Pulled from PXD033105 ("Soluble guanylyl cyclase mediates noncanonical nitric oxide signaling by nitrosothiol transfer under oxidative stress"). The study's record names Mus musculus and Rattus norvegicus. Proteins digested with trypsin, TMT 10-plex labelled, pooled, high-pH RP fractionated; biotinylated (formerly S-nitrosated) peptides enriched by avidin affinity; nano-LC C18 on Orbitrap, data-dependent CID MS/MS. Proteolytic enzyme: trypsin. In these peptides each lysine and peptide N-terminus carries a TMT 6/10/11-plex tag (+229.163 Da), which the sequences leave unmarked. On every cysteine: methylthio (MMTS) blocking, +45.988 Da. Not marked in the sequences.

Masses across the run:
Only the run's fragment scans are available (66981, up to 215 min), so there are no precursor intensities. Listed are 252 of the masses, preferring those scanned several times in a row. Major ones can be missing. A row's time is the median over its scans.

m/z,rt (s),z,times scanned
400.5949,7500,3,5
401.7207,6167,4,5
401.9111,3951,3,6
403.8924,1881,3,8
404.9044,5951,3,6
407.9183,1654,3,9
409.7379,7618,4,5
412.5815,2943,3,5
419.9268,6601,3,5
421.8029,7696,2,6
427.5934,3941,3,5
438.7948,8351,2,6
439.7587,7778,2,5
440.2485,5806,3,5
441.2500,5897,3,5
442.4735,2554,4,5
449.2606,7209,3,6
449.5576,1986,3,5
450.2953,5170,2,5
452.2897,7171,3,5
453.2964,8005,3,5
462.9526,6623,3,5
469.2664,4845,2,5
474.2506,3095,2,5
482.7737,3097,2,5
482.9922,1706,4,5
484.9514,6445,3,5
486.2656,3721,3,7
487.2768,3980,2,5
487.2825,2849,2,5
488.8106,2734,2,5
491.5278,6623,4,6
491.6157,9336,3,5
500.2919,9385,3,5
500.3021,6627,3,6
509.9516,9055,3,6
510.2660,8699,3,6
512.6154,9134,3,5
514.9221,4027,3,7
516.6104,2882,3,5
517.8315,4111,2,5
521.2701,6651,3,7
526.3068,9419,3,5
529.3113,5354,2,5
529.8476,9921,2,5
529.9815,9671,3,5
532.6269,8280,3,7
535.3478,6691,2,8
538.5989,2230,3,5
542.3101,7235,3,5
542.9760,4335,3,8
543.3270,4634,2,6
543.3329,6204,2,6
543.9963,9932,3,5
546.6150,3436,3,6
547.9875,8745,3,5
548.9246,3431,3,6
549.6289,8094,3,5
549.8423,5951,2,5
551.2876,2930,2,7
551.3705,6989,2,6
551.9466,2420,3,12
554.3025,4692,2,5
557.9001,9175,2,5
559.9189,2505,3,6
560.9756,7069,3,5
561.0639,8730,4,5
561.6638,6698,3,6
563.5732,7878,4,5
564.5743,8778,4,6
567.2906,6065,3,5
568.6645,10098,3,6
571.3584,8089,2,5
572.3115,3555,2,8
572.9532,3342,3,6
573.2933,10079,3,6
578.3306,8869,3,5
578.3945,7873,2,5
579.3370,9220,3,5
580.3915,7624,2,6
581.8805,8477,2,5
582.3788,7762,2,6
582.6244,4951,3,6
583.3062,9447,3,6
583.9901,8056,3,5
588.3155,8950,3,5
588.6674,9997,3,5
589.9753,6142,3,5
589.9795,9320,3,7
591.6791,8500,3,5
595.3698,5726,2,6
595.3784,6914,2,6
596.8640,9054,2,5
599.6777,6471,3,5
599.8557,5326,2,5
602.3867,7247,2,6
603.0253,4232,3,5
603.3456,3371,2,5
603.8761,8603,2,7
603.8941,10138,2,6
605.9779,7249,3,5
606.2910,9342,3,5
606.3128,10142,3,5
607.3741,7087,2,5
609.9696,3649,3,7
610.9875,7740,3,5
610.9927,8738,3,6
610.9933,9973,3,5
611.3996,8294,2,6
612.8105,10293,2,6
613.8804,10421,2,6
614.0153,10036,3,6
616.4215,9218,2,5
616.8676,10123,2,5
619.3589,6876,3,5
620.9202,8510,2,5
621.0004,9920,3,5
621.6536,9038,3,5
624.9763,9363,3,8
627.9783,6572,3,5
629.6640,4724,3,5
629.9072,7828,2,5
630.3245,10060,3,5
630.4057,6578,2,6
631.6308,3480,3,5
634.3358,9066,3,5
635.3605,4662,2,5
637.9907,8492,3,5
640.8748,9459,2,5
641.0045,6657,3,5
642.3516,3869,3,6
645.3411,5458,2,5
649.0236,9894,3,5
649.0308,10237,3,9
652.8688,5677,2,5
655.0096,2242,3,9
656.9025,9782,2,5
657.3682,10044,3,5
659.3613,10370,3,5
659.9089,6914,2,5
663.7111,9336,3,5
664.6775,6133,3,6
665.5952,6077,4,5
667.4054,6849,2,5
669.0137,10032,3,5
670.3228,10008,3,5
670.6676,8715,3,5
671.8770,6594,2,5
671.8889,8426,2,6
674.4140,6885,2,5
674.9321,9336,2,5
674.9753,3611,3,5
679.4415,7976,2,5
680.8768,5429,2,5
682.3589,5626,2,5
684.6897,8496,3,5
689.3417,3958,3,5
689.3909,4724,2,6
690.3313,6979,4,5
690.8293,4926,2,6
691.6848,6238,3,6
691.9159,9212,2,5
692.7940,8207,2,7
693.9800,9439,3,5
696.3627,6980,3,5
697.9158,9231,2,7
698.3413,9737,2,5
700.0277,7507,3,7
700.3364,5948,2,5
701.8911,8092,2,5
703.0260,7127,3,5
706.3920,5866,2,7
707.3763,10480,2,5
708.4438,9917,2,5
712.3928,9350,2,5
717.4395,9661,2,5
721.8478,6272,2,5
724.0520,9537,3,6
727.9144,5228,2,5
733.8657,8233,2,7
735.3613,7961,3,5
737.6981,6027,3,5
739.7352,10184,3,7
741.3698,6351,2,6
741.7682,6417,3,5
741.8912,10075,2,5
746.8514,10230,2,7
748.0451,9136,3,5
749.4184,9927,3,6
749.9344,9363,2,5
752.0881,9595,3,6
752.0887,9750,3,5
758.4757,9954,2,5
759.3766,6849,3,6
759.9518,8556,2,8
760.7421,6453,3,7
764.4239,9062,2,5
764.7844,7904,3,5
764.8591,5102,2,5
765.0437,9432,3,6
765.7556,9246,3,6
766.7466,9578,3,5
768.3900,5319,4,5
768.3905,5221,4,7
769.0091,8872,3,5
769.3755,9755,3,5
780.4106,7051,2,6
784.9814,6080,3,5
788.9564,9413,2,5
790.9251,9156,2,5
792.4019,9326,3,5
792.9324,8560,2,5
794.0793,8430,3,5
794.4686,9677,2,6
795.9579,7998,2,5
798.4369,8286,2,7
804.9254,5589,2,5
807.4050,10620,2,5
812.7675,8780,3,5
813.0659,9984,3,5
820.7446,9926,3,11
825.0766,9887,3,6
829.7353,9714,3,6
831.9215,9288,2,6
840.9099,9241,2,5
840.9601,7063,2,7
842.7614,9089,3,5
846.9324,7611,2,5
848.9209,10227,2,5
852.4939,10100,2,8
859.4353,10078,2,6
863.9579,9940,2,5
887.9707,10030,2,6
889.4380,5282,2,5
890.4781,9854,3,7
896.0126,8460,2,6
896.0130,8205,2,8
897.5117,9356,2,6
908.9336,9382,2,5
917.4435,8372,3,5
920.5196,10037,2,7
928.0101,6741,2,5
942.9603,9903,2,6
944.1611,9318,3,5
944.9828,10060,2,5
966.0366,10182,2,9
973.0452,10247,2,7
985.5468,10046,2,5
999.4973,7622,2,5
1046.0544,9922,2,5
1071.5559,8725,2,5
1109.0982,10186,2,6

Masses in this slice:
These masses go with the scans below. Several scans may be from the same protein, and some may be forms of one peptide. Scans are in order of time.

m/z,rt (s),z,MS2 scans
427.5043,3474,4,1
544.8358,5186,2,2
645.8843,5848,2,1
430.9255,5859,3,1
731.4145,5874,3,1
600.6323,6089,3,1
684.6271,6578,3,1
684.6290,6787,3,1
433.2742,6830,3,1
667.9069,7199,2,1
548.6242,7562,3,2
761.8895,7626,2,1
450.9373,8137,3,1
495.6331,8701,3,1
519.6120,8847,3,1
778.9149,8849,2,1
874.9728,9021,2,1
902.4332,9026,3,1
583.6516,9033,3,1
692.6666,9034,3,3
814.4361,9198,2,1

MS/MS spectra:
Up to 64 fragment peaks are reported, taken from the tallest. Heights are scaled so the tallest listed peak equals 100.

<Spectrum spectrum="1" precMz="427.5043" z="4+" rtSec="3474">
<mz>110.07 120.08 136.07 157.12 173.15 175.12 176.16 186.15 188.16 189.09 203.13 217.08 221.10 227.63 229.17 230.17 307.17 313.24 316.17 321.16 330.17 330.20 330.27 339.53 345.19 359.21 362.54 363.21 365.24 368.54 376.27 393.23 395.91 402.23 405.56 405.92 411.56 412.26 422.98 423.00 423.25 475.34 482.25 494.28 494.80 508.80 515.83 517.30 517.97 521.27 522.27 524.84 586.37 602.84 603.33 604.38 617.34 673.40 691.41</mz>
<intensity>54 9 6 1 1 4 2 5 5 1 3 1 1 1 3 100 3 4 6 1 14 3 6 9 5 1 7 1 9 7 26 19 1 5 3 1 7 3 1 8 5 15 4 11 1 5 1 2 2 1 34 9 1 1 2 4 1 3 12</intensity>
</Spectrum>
Peptide candidates:
- YEHKSEVK (confidence 0.99)
Protein: Nucleolar protein 58 (Nop58, Q9QZ86, Rattus norvegicus)
Ions assigned: {"110.07": "immonium H", "136.07": "immonium Y", "189.09": "int(SE-CO)", "217.08": "int(SE)", "230.17": "cleaved tag", "321.16": "b3-H2O²⁺", "330.17": "b3²⁺", "339.53": "b4³⁺", "365.24": "a1", "368.54": "b5³⁺", "376.27": "y1", "393.23": "b1", "395.91": "y6³⁺", "411.56": "b6³⁺", "423.00": "precursor-H2O⁴⁺", "423.25": "precursor-H2O⁴⁺ iso1", "475.34": "y2", "494.28": "a2", "508.80": "b4²⁺", "515.83": "y5-H2O²⁺", "522.27": "b2", "524.84": "y5²⁺", "586.37": "y3-H2O", "604.38": "y3", "673.40": "y4-H2O", "691.41": "y4"}

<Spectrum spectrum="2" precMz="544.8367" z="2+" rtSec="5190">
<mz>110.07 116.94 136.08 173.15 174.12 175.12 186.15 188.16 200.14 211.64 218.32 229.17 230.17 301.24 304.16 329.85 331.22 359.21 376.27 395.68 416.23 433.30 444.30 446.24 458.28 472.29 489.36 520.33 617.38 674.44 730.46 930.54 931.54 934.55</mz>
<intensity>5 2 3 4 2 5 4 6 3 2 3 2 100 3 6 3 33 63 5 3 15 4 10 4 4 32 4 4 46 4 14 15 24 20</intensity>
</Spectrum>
Peptide candidates: not identified

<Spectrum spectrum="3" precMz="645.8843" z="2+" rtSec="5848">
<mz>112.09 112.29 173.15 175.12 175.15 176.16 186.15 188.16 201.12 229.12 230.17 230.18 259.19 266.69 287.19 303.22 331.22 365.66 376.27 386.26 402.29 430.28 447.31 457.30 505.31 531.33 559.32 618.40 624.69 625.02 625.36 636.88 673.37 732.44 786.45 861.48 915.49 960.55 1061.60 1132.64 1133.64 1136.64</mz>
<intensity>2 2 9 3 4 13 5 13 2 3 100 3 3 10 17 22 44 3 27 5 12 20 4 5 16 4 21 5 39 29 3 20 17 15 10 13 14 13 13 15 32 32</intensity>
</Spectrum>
Peptide candidates:
- TVENLEK (confidence 0.99)
Protein: Cytosolic purine 5'-nucleotidase (Nt5c2, D3ZMY7, Rattus norvegicus)
Ions assigned: {"201.12": "int(VE-CO)", "229.12": "int(VE)", "230.17": "cleaved tag", "303.22": "a1", "331.22": "b1", "376.27": "y1", "402.29": "a2", "430.28": "b2", "505.31": "y2", "531.33": "a3", "559.32": "b3", "618.40": "y3", "636.88": "precursor-H2O²⁺", "673.37": "b4", "732.44": "y4", "786.45": "b5", "861.48": "y5", "915.49": "b6", "960.55": "y6"}

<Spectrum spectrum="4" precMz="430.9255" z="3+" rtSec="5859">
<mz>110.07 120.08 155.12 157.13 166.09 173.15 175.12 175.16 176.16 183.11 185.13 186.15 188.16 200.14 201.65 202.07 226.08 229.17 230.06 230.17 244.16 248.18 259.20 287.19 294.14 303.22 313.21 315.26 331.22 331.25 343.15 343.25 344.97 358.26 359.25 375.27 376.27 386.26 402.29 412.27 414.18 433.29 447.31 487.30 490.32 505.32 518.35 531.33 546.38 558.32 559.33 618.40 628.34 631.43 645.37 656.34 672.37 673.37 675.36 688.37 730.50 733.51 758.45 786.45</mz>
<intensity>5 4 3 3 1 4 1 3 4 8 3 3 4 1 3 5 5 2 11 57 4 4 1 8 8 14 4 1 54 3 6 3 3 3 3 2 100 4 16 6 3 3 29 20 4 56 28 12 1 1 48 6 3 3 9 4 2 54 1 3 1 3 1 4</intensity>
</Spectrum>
The same neutral mass as scan 3, in a different charge state and at about the same time. The peaks in common include that scan's b1, b3, b4, b5, y1, y2 and y3.
Peptide candidates:
- TVENLEK (confidence 0.95)
Protein: Cytosolic purine 5'-nucleotidase (Nt5c2, D3ZMY7, Rattus norvegicus)
Ions assigned: {"230.17": "cleaved tag", "244.16": "y2-H2O²⁺", "303.22": "a1", "331.22": "b1", "358.26": "y1-H2O", "359.25": "y1-NH3", "376.27": "y1", "402.29": "a2", "412.27": "b2-H2O", "487.30": "y2-H2O", "505.32": "y2", "531.33": "a3", "559.33": "b3", "618.40": "y3", "645.37": "a4", "656.34": "b4-NH3", "673.37": "b4", "758.45": "a5", "786.45": "b5"}

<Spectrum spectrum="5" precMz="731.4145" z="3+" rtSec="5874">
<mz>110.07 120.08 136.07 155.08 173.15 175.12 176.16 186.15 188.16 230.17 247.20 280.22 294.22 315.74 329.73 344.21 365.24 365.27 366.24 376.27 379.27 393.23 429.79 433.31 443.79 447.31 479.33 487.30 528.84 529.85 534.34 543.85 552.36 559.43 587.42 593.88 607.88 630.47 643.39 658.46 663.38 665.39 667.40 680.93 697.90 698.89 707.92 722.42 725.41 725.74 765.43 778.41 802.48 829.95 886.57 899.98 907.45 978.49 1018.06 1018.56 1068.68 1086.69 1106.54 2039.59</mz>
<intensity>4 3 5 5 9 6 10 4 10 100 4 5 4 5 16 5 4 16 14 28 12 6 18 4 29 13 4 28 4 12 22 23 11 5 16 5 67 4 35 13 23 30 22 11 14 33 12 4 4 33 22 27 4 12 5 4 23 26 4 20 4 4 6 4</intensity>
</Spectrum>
Peptide candidates:
- KAVESIQAEDESAK (confidence 0.99)
Protein: E3 ubiquitin-protein transferase MAEA (Maea, Q5RKJ1, Rattus norvegicus)
Ions assigned: {"230.17": "cleaved tag", "294.22": "b1²⁺", "329.73": "b2²⁺", "376.27": "y1", "379.27": "b3²⁺", "443.79": "b4²⁺", "447.31": "y2", "487.30": "b5²⁺", "534.34": "y3", "543.85": "b6²⁺", "559.43": "a1", "587.42": "b1", "607.88": "b7²⁺", "630.47": "a2", "643.39": "b8²⁺", "658.46": "b2", "663.38": "y4", "707.92": "b9²⁺", "725.41": "precursor-H2O³⁺", "725.74": "precursor-NH3³⁺", "765.43": "b10²⁺", "778.41": "y5", "829.95": "b11²⁺", "886.57": "b4", "899.98": "b13-H2O²⁺", "907.45": "y6", "978.49": "y7", "1068.68": "b6-H2O", "1086.69": "b6", "1106.54": "y8"}

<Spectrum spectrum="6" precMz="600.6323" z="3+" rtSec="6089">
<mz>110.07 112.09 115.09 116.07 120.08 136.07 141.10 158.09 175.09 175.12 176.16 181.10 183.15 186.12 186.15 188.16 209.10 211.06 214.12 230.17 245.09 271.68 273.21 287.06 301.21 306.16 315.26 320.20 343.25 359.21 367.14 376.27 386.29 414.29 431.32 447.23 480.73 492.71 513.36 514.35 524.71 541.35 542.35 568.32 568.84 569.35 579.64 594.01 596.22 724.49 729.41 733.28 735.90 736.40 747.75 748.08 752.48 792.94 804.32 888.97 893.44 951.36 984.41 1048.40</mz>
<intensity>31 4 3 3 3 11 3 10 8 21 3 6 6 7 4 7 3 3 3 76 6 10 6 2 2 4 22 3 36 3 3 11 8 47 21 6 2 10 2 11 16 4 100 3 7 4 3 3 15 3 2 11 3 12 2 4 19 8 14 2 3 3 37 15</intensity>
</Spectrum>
Peptide candidates:
- LAQPLPM[+15.9949]AHCANSR (confidence 0.99)
Protein: E3 ubiquitin-protein transferase MAEA (Maea, Q5RKJ1, Rattus norvegicus)
Ions assigned: {"110.07": "immonium H", "112.09": "immonium R-NH3", "158.09": "y1-NH3", "175.12": "y1", "209.10": "int(AH)", "230.17": "cleaved tag", "245.09": "int(PM[+15.9949])", "287.06": "int(HC)", "315.26": "a1", "343.25": "b1", "367.14": "y6²⁺", "386.29": "a2", "414.29": "b2", "447.23": "y4", "492.71": "y9-CH4SO²⁺", "514.35": "a3", "524.71": "y9²⁺", "542.35": "b3", "596.22": "y5", "724.49": "a5", "733.28": "y6", "752.48": "b5", "804.32": "y7", "951.36": "y8", "984.41": "y9-CH4SO", "1048.40": "y9"}

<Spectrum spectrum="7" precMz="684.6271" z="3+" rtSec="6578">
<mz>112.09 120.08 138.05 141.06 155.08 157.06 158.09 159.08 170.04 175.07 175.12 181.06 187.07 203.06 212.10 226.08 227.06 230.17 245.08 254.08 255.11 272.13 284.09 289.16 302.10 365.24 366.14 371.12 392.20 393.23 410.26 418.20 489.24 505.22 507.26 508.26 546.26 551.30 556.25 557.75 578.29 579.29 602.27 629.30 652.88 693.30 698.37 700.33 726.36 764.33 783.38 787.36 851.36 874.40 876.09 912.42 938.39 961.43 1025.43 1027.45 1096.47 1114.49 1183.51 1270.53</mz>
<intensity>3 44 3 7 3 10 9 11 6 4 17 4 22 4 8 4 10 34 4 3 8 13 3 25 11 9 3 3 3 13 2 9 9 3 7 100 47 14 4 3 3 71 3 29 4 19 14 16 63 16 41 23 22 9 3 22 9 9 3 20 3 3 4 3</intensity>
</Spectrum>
Peptide candidates:
- YDAFGEDSSSAM[+15.9949]GAENR (confidence 0.99)
Protein: Nucleolar protein 58 (Nop58, Q9QZ86, Rattus norvegicus)
Ions assigned: {"112.09": "immonium R-NH3", "120.08": "immonium F", "141.06": "int(SA-H2O)", "157.06": "int(SS-H2O)", "158.09": "y1-NH3", "159.08": "int(SA)", "175.07": "int(SS)", "175.12": "y1", "187.07": "int(DA)", "203.06": "int(DS)", "227.06": "int(ED-H2O)", "230.17": "cleaved tag", "245.08": "int(ED)", "272.13": "y2-NH3", "284.09": "int(GED-H2O)", "289.16": "y2", "302.10": "int(GED)", "365.24": "a1", "393.23": "b1", "418.20": "y3", "489.24": "y4", "508.26": "b2", "546.26": "y5", "551.30": "a3", "579.29": "b3", "629.30": "y6-CH4SO", "693.30": "y6", "698.37": "a4", "700.33": "y7-CH4SO", "726.36": "b4", "764.33": "y7", "783.38": "b5", "787.36": "y8-CH4SO", "851.36": "y8", "874.40": "y9-CH4SO", "912.42": "b6", "938.39": "y9", "961.43": "y10-CH4SO", "1025.43": "y10", "1027.45": "b7", "1096.47": "b8-H2O", "1114.49": "b8", "1183.51": "b9-H2O", "1270.53": "b10-H2O"}

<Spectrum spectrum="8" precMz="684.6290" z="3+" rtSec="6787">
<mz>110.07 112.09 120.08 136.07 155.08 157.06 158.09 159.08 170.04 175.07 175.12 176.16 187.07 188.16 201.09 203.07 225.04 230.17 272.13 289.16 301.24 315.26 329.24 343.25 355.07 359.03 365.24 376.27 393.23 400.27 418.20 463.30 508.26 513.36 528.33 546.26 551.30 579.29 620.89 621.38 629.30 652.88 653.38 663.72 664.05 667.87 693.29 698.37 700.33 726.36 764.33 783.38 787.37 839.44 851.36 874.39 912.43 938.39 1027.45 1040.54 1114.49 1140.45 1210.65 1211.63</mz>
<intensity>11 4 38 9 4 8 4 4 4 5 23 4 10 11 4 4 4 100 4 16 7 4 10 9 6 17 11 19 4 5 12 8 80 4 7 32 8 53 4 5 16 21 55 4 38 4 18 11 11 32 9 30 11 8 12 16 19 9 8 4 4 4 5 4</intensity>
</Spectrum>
The same precursor as scan 7, but 3 min later. Recurring here: scan 7's y1, y2, y3, y5, y6, y7, y8 and y9.
Peptide candidates:
- YDAFGEDSSSAM[+15.9949]GAENR (confidence 0.99)
Protein: Nucleolar protein 58 (Nop58, Q9QZ86, Rattus norvegicus)
Ions assigned: {"112.09": "immonium R-NH3", "120.08": "immonium F", "136.07": "immonium Y", "157.06": "int(SS-H2O)", "158.09": "y1-NH3", "159.08": "int(SA)", "175.07": "int(SS)", "175.12": "y1", "187.07": "int(DA)", "201.09": "int(AE)", "203.07": "int(DS)", "230.17": "cleaved tag", "272.13": "y2-NH3", "289.16": "y2", "365.24": "a1", "393.23": "b1", "418.20": "y3", "508.26": "b2", "546.26": "y5", "551.30": "a3", "579.29": "b3", "629.30": "y6-CH4SO", "693.29": "y6", "698.37": "a4", "700.33": "y7-CH4SO", "726.36": "b4", "764.33": "y7", "783.38": "b5", "787.37": "y8-CH4SO", "851.36": "y8", "874.39": "y9-CH4SO", "912.43": "b6", "938.39": "y9", "1027.45": "b7", "1114.49": "b8", "1140.45": "y11"}

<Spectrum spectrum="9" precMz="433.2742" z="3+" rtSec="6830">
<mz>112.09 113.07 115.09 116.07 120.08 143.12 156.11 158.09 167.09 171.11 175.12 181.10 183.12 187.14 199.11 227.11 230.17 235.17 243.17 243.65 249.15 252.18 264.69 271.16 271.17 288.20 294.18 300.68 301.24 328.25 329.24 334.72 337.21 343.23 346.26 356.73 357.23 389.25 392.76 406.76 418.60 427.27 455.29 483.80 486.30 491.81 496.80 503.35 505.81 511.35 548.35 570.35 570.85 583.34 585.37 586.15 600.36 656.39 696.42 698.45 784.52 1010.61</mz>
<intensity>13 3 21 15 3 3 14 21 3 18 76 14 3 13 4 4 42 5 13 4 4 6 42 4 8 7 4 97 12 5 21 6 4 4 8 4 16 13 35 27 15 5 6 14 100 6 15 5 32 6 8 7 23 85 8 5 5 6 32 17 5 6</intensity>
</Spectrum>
Peptide candidates:
- VRDIVPTLR (confidence 0.99)
Protein: 2-hydroxyacyl-CoA lyase 2 (Ilvbl, A6K931, Rattus norvegicus)
Ions assigned: {"112.09": "immonium R-NH3", "158.09": "y1-NH3", "171.11": "int(PT-CO)", "175.12": "y1", "181.10": "int(PT-H2O)", "199.11": "int(PT)", "230.17": "cleaved tag", "243.17": "b2²⁺", "243.65": "y4²⁺", "271.17": "y2-NH3", "288.20": "y2", "300.68": "b3²⁺", "301.24": "a1", "329.24": "b1", "357.23": "b4²⁺", "389.25": "y3", "406.76": "b5²⁺", "427.27": "precursor-H2O³⁺", "455.29": "b6²⁺", "486.30": "y4", "496.80": "b7-H2O²⁺", "505.81": "b7²⁺", "583.34": "b3-NH3", "585.37": "y5", "600.36": "b3", "696.42": "b4-NH3", "698.45": "y6", "1010.61": "b7"}

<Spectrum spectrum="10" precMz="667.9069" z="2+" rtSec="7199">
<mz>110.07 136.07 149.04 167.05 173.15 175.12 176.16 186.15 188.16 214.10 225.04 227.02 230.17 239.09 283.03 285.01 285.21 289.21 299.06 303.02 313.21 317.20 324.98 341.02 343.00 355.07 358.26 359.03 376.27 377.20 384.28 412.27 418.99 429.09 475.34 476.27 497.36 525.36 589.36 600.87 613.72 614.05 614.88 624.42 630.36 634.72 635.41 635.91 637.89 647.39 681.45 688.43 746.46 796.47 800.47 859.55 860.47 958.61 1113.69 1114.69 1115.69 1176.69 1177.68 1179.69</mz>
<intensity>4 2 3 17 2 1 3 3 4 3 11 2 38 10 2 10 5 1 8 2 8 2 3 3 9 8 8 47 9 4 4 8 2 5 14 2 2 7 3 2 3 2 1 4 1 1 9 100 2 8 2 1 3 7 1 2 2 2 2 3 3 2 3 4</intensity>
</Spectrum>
Peptide candidates:
- M[+15.9949]VLVGDVK (confidence 0.90)
Protein: Ribose-phosphate pyrophosphokinase 2 (Prps2, P09330, Rattus norvegicus) (or a close relative)
Ions assigned: {"230.17": "cleaved tag", "358.26": "y1-H2O", "376.27": "y1", "377.20": "b1", "412.27": "b2-CH4SO", "475.34": "y2", "476.27": "b2", "525.36": "b3-CH4SO", "589.36": "b3", "624.42": "b4-CH4SO", "630.36": "y4-NH3", "635.91": "precursor-CH4SO²⁺", "647.39": "y4", "681.45": "b5-CH4SO", "688.43": "b4", "746.46": "y5", "796.47": "b6-CH4SO", "859.55": "y6", "860.47": "b6", "958.61": "y7"}

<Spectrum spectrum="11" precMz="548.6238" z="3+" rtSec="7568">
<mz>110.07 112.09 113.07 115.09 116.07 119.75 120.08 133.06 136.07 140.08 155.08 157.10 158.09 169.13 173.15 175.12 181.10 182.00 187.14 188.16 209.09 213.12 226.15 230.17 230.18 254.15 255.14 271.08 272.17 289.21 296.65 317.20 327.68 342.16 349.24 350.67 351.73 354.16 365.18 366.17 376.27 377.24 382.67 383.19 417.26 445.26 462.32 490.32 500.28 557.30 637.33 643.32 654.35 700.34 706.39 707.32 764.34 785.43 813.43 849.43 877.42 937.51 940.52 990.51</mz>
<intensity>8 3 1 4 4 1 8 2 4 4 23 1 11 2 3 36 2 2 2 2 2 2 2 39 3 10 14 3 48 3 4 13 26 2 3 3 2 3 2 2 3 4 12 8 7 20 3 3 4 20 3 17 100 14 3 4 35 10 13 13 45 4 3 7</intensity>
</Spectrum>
Peptide candidates:
- SQM[+15.9949]DGLIPGVEPR (confidence 0.99)
Protein: Nucleolar protein 58 (Nop58, Q9QZ86, Rattus norvegicus)
Ions assigned: {"112.09": "immonium R-NH3", "155.08": "int(PG)", "157.10": "int(GV)", "158.09": "y1-NH3", "175.12": "y1", "230.17": "cleaved tag", "254.15": "int(PGV)", "255.14": "y2-NH3", "272.17": "y2", "289.21": "a1", "317.20": "b1", "327.68": "y6²⁺", "383.19": "int(PGVE)", "417.26": "a2", "445.26": "b2", "500.28": "y4", "557.30": "y5", "637.33": "y6-NH3", "643.32": "b4-CH4SO", "654.35": "y6", "700.34": "b5-CH4SO", "707.32": "b4", "764.34": "b5", "813.43": "b6-CH4SO", "849.43": "a6", "877.42": "b6", "990.51": "b7"}

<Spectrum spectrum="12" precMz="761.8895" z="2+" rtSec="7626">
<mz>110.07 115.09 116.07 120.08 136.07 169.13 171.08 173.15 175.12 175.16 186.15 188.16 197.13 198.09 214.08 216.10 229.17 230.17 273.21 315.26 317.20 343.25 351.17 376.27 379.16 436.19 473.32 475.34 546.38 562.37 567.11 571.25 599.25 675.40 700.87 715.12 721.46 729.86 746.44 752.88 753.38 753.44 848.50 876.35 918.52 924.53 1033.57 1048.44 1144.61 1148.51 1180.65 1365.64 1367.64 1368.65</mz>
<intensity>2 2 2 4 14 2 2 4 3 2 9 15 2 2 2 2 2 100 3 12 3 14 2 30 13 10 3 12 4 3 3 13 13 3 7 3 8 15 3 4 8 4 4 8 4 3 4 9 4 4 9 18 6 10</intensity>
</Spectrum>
Peptide candidates:
- CGYYNTAVK (confidence 0.99)
Protein: E3 ubiquitin-protein transferase MAEA (Maea, Q5RKJ1, Rattus norvegicus)
Ions assigned: {"136.07": "immonium Y", "230.17": "cleaved tag", "351.17": "a1", "376.27": "y1", "379.16": "b1", "436.19": "b2", "475.34": "y2", "546.38": "y3", "571.25": "a3", "599.25": "b3", "752.88": "precursor-H2O²⁺", "753.38": "precursor-NH3²⁺", "876.35": "b5", "924.53": "y6", "1048.44": "b7", "1144.61": "y8"}
Probable second peptide in the scan: IFGQANTSVK, charge 2, m/z 761.95; its peaks: y3 562.37, b4 675.40, b5 746.44, y6 848.50, y8 1033.57, y9 1180.65

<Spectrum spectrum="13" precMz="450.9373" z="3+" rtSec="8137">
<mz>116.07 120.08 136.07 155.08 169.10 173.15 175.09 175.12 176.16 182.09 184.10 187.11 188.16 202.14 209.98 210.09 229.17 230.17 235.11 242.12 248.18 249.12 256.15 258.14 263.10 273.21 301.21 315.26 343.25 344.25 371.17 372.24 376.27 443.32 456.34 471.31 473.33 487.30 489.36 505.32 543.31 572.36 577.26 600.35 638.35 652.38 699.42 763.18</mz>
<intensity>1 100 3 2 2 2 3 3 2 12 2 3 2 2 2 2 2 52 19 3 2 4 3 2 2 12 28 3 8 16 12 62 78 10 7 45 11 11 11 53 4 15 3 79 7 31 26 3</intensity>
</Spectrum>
Peptide candidates:
- AAVEVFEK (confidence 0.99)
Protein: HAUS augmin-like complex subunit 7 (Haus7, Q8BKT8, Mus musculus)
Ions assigned: {"120.08": "immonium F", "230.17": "cleaved tag", "273.21": "a1", "301.21": "b1", "344.25": "a2", "372.24": "b2", "376.27": "y1", "443.32": "a3", "471.31": "b3", "487.30": "y2-H2O", "505.32": "y2", "572.36": "a4", "600.35": "b4", "652.38": "y3", "699.42": "b5"}

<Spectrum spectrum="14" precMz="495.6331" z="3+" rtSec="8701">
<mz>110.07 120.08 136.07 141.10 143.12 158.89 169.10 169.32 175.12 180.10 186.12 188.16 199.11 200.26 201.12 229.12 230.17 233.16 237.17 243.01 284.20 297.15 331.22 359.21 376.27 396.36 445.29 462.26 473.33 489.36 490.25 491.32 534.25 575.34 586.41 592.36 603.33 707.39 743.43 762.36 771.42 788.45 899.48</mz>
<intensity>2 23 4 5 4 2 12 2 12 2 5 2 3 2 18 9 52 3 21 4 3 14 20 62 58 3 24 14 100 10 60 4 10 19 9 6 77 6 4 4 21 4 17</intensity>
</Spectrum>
Peptide candidates:
- EMIPAQLPK (confidence 0.99)
Protein: 2-hydroxyacyl-CoA lyase 2 (Ilvbl, A6K931, Rattus norvegicus)
Ions assigned: {"141.10": "int(PA-CO)", "169.10": "int(PA)", "230.17": "cleaved tag", "237.17": "y2²⁺", "297.15": "int(PAQ)", "331.22": "a1", "359.21": "b1", "376.27": "y1", "462.26": "a2", "473.33": "y2", "490.25": "b2", "575.34": "a3", "586.41": "y3", "603.33": "b3", "743.43": "a5", "771.42": "b5", "899.48": "b6"}

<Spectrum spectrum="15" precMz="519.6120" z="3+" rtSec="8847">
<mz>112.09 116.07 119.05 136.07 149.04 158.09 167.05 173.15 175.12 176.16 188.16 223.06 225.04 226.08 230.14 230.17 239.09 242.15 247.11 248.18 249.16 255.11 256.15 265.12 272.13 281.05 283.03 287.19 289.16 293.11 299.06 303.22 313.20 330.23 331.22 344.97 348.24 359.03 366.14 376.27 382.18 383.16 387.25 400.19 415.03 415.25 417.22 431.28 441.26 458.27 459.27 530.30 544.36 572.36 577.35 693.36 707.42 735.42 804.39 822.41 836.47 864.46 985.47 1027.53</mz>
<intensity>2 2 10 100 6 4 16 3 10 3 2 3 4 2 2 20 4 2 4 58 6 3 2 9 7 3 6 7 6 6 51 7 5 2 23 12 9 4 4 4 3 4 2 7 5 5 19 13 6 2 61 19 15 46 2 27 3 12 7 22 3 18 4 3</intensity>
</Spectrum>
Peptide candidates:
- TQLYEYLQNR (confidence 0.99)
Protein: Nucleolar protein 58 (Nop58, Q9QZ86, Rattus norvegicus)
Ions assigned: {"112.09": "immonium R-NH3", "136.07": "immonium Y", "158.09": "y1-NH3", "175.12": "y1", "230.17": "cleaved tag", "242.15": "int(QL)", "265.12": "int(YE-CO)", "272.13": "y2-NH3", "289.16": "y2", "293.11": "int(YE)", "303.22": "a1", "331.22": "b1", "400.19": "y3-NH3", "417.22": "y3", "431.28": "a2", "441.26": "b2-H2O", "459.27": "b2", "530.30": "y4", "544.36": "a3", "572.36": "b3", "693.36": "y5", "707.42": "a4", "735.42": "b4", "804.39": "y6-H2O", "822.41": "y6", "836.47": "a5", "864.46": "b5", "985.47": "y7", "1027.53": "b6"}

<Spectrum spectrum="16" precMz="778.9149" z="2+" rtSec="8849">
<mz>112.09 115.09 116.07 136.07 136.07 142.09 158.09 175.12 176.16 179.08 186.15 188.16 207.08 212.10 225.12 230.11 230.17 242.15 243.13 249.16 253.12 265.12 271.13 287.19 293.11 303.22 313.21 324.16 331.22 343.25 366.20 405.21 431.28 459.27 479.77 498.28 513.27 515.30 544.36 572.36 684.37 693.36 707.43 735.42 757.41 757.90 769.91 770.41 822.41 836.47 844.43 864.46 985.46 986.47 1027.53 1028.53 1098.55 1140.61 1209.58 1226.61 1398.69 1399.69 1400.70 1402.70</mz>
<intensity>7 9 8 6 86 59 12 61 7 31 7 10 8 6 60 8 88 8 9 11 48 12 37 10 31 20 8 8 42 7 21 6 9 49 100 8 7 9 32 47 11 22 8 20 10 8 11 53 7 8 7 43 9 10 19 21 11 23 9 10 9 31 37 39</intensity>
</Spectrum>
The same neutral mass as scan 15, in a different charge state and at about the same time. Recurring here: that scan's b3, b4, b5, b6, y1, y5, y6 and y7.
Peptide candidates:
- TQLYEYLQNR (confidence 0.99)
Protein: Nucleolar protein 58 (Nop58, Q9QZ86, Rattus norvegicus)
Ions assigned: {"112.09": "immonium R-NH3", "136.07": "immonium Y", "158.09": "y1-NH3", "175.12": "y1", "230.17": "cleaved tag", "242.15": "int(QL)", "265.12": "int(YE-CO)", "293.11": "int(YE)", "303.22": "a1", "331.22": "b1", "405.21": "int(QLY)", "431.28": "a2", "459.27": "b2", "513.27": "y4-NH3", "544.36": "a3", "572.36": "b3", "693.36": "y5", "707.43": "a4", "735.42": "b4", "769.91": "precursor-H2O²⁺", "770.41": "precursor-NH3²⁺", "822.41": "y6", "836.47": "a5", "864.46": "b5", "985.46": "y7", "986.47": "y7 iso1", "1027.53": "b6", "1028.53": "b6 iso1", "1098.55": "y8", "1140.61": "b7", "1209.58": "y9-NH3", "1226.61": "y9"}

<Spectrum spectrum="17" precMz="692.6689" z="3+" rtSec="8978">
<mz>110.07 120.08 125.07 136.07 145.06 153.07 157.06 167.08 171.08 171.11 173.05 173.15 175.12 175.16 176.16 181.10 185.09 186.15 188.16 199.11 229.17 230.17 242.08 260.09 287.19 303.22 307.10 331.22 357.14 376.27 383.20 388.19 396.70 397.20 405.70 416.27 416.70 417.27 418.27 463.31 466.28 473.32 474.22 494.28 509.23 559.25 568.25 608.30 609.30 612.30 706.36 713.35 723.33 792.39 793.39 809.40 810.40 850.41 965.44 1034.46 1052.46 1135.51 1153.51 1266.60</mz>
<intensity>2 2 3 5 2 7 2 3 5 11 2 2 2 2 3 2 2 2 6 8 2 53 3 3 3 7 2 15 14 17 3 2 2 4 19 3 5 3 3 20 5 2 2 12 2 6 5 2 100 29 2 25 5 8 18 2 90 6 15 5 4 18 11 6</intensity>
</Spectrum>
Peptide candidates:
- TYDPSGDSTLPTCSK (confidence 0.99)
Protein: Nucleolar protein 58 (Nop58, Q9QZ86, Rattus norvegicus)
Ions assigned: {"136.07": "immonium Y", "145.06": "int(SG)", "167.08": "int(PS-H2O)", "171.11": "int(PT-CO)", "173.05": "int(GD)", "181.10": "int(PT-H2O)", "185.09": "int(PS)", "199.11": "int(PT)", "230.17": "cleaved tag", "242.08": "int(SGD-H2O)", "260.09": "int(SGD)", "303.22": "a1", "331.22": "b1", "357.14": "int(DPSG)", "376.27": "y1", "396.70": "y5-H2O²⁺", "405.70": "y5²⁺", "463.31": "y2", "466.28": "a2", "494.28": "b2", "609.30": "b3", "612.30": "y3", "706.36": "b4", "713.35": "y4", "792.39": "y5-H2O", "793.39": "b5", "810.40": "y5", "850.41": "b6", "965.44": "b7", "1034.46": "b8-H2O", "1052.46": "b8", "1135.51": "b9-H2O", "1153.51": "b9", "1266.60": "b10"}

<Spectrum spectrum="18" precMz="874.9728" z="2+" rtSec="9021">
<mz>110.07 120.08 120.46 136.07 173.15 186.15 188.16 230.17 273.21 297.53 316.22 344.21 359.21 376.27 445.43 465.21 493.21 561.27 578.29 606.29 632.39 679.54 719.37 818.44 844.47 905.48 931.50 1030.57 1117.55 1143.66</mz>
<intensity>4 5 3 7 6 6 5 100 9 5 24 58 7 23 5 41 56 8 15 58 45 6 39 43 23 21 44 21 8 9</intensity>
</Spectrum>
Peptide candidates:
- NCIIVSPDAGGAK (confidence 0.99)
Protein: Ribose-phosphate pyrophosphokinase 2 (Prps2, P09330, Rattus norvegicus)
Ions assigned: {"230.17": "cleaved tag", "316.22": "a1", "344.21": "b1", "376.27": "y1", "465.21": "a2", "493.21": "b2", "578.29": "a3", "606.29": "b3", "632.39": "y5", "719.37": "b4", "818.44": "b5", "844.47": "y7", "905.48": "b6", "931.50": "y8", "1030.57": "y9", "1117.55": "b8", "1143.66": "y10"}

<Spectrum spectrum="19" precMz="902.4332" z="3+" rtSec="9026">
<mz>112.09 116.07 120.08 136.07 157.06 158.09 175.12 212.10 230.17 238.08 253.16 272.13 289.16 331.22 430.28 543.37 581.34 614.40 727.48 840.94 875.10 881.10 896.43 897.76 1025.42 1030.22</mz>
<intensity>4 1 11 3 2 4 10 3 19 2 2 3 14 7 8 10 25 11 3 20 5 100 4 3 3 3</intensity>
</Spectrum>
Compared with scan 7, this peptide measures about 653.42 Da heavier. The peaks in common include scan 7's y1, y2 and y10.
Peptide candidates:
- TVLAIRYDAFGEDSSSAM[+15.9949]GAENR (confidence 0.90)
Protein: Nucleolar protein 58 (Nop58, Q9QZ86, Rattus norvegicus)
Ions assigned: {"112.09": "immonium R-NH3", "120.08": "immonium F", "136.07": "immonium Y", "158.09": "y1-NH3", "175.12": "y1", "230.17": "cleaved tag", "272.13": "y2-NH3", "289.16": "y2", "331.22": "b1", "430.28": "b2", "543.37": "b3", "581.34": "b8²⁺", "614.40": "b4", "727.48": "b5", "840.94": "b13²⁺", "881.10": "precursor-CH4SO³⁺", "896.43": "precursor-H2O³⁺", "1025.42": "y10"}

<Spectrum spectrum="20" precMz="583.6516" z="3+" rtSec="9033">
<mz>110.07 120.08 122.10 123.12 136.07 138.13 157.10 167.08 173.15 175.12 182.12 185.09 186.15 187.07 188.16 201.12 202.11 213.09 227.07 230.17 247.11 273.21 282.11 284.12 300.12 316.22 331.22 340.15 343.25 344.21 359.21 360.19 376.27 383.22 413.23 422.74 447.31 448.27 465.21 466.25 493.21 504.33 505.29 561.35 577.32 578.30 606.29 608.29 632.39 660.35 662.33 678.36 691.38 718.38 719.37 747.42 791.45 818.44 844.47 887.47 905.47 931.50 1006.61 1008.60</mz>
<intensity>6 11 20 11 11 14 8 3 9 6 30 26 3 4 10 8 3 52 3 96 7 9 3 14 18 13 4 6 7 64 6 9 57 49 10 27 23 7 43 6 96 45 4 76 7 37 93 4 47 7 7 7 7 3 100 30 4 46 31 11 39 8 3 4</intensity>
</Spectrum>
The same neutral mass as scan 18, at another charge and at about the same time. Shared peaks include scan 18's b3, b4, b5, b6, y1, y5, y7 and y8.
Peptide candidates:
- NCIIVSPDAGGAK (confidence 0.99)
Protein: Ribose-phosphate pyrophosphokinase 2 (Prps2, P09330, Rattus norvegicus)
Ions assigned: {"157.10": "int(SP-CO)", "167.08": "int(SP-H2O)", "185.09": "int(SP)", "187.07": "int(DA)", "213.09": "int(PD)", "230.17": "cleaved tag", "282.11": "int(SPD-H2O)", "284.12": "int(PDA)", "300.12": "int(SPD)", "316.22": "a1", "344.21": "b1", "376.27": "y1", "422.74": "y7²⁺", "447.31": "y2", "465.21": "a2", "466.25": "y8²⁺", "493.21": "b2", "504.33": "y3", "561.35": "y4", "578.30": "a3", "606.29": "b3", "632.39": "y5", "691.38": "a4", "719.37": "b4", "747.42": "y6", "818.44": "b5", "844.47": "y7", "887.47": "b6-H2O", "905.47": "b6", "931.50": "y8"}

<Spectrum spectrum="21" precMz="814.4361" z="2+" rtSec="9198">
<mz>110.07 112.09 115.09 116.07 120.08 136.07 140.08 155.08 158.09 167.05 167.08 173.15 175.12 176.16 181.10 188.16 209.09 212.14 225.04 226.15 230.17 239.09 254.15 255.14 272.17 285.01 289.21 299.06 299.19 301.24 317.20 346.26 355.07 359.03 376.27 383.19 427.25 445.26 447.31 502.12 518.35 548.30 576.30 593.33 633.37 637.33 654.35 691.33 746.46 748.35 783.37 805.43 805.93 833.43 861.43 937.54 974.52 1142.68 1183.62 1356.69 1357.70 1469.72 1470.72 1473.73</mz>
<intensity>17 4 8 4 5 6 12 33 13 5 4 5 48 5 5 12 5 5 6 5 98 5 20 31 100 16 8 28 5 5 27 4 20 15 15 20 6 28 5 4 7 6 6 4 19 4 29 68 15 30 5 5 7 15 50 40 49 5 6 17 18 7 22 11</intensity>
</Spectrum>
Compared with scan 11, the neutral mass is about 15.99 Da lighter. The peaks in common include that scan's b1, b2, y1, y2 and y6. Shifted by that mass: scan 11's b4 to 691.33, b5 to 748.35, b6 to 861.43, b7 to 974.52.
Peptide candidates:
- SQMDGLIPGVEPR (confidence 0.99)
Protein: Nucleolar protein 58 (Nop58, Q9QZ86, Rattus norvegicus)
Ions assigned: {"112.09": "immonium R-NH3", "155.08": "int(PG)", "158.09": "y1-NH3", "175.12": "y1", "230.17": "cleaved tag", "254.15": "int(PGV)", "255.14": "y2-NH3", "272.17": "y2", "289.21": "a1", "317.20": "b1", "383.19": "int(PGVE)", "427.25": "b2-H2O", "445.26": "b2", "548.30": "a3", "576.30": "b3", "637.33": "y6-NH3", "654.35": "y6", "691.33": "b4", "748.35": "b5", "805.43": "precursor-H2O²⁺", "805.93": "precursor-NH3²⁺", "833.43": "a6", "861.43": "b6", "937.54": "y9", "974.52": "b7", "1356.69": "b11", "1357.70": "b11 iso1"}

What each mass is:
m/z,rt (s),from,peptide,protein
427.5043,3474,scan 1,YEHKSEVK,Nop58
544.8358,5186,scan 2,unassigned,-
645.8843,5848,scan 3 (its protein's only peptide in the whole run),TVENLEK,Nt5c2 (rests on one peptide)
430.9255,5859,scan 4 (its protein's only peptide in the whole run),TVENLEK,Nt5c2 (rests on one peptide)
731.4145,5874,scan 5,KAVESIQAEDESAK,Maea
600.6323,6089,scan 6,LAQPLPM[+15.9949]AHCANSR,Maea
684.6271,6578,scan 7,YDAFGEDSSSAM[+15.9949]GAENR,Nop58
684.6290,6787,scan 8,YDAFGEDSSSAM[+15.9949]GAENR,Nop58
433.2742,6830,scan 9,VRDIVPTLR,Ilvbl
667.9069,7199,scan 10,M[+15.9949]VLVGDVK,Prps2 (or a close relative)
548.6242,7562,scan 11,SQM[+15.9949]DGLIPGVEPR,Nop58
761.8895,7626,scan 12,CGYYNTAVK,Maea
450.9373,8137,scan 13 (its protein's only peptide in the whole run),AAVEVFEK,Haus7 (rests on one peptide)
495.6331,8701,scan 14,EMIPAQLPK,Ilvbl
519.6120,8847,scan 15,TQLYEYLQNR,Nop58
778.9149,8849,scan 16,TQLYEYLQNR,Nop58
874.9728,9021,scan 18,NCIIVSPDAGGAK,Prps2
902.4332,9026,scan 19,TVLAIRYDAFGEDSSSAM[+15.9949]GAENR,Nop58
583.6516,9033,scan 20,NCIIVSPDAGGAK,Prps2
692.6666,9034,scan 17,TYDPSGDSTLPTCSK,Nop58
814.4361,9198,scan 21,SQMDGLIPGVEPR,Nop58

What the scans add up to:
- Scans 1, 7, 8, 11, 15, 16, 17, 19 and 21: 6 peptides of Nucleolar protein 58 (Nop58, Q9QZ86, Rattus norvegicus). These scans cover residues 121-133, 269-278, 366-388 and 419-441 of its 534 residues.
- Scans 5, 6 and 12: 3 peptides of E3 ubiquitin-protein transferase MAEA (Maea, Q5RKJ1, Rattus norvegicus). These scans cover residues 84-97, 136-144 and 324-337 of its 396 residues.
- Scans 9 and 14: 2 peptides of 2-hydroxyacyl-CoA lyase 2 (Ilvbl, A6K931, Rattus norvegicus). These scans cover residues 222-230 and 262-270 of its 672 residues.
- Scans 10, 18 and 20: 2 peptides of Ribose-phosphate pyrophosphokinase 2 (Prps2, P09330, Rattus norvegicus). These scans cover residues 164-176 and 205-212 of its 318 residues. 1 of the peptides could also come from a close relative.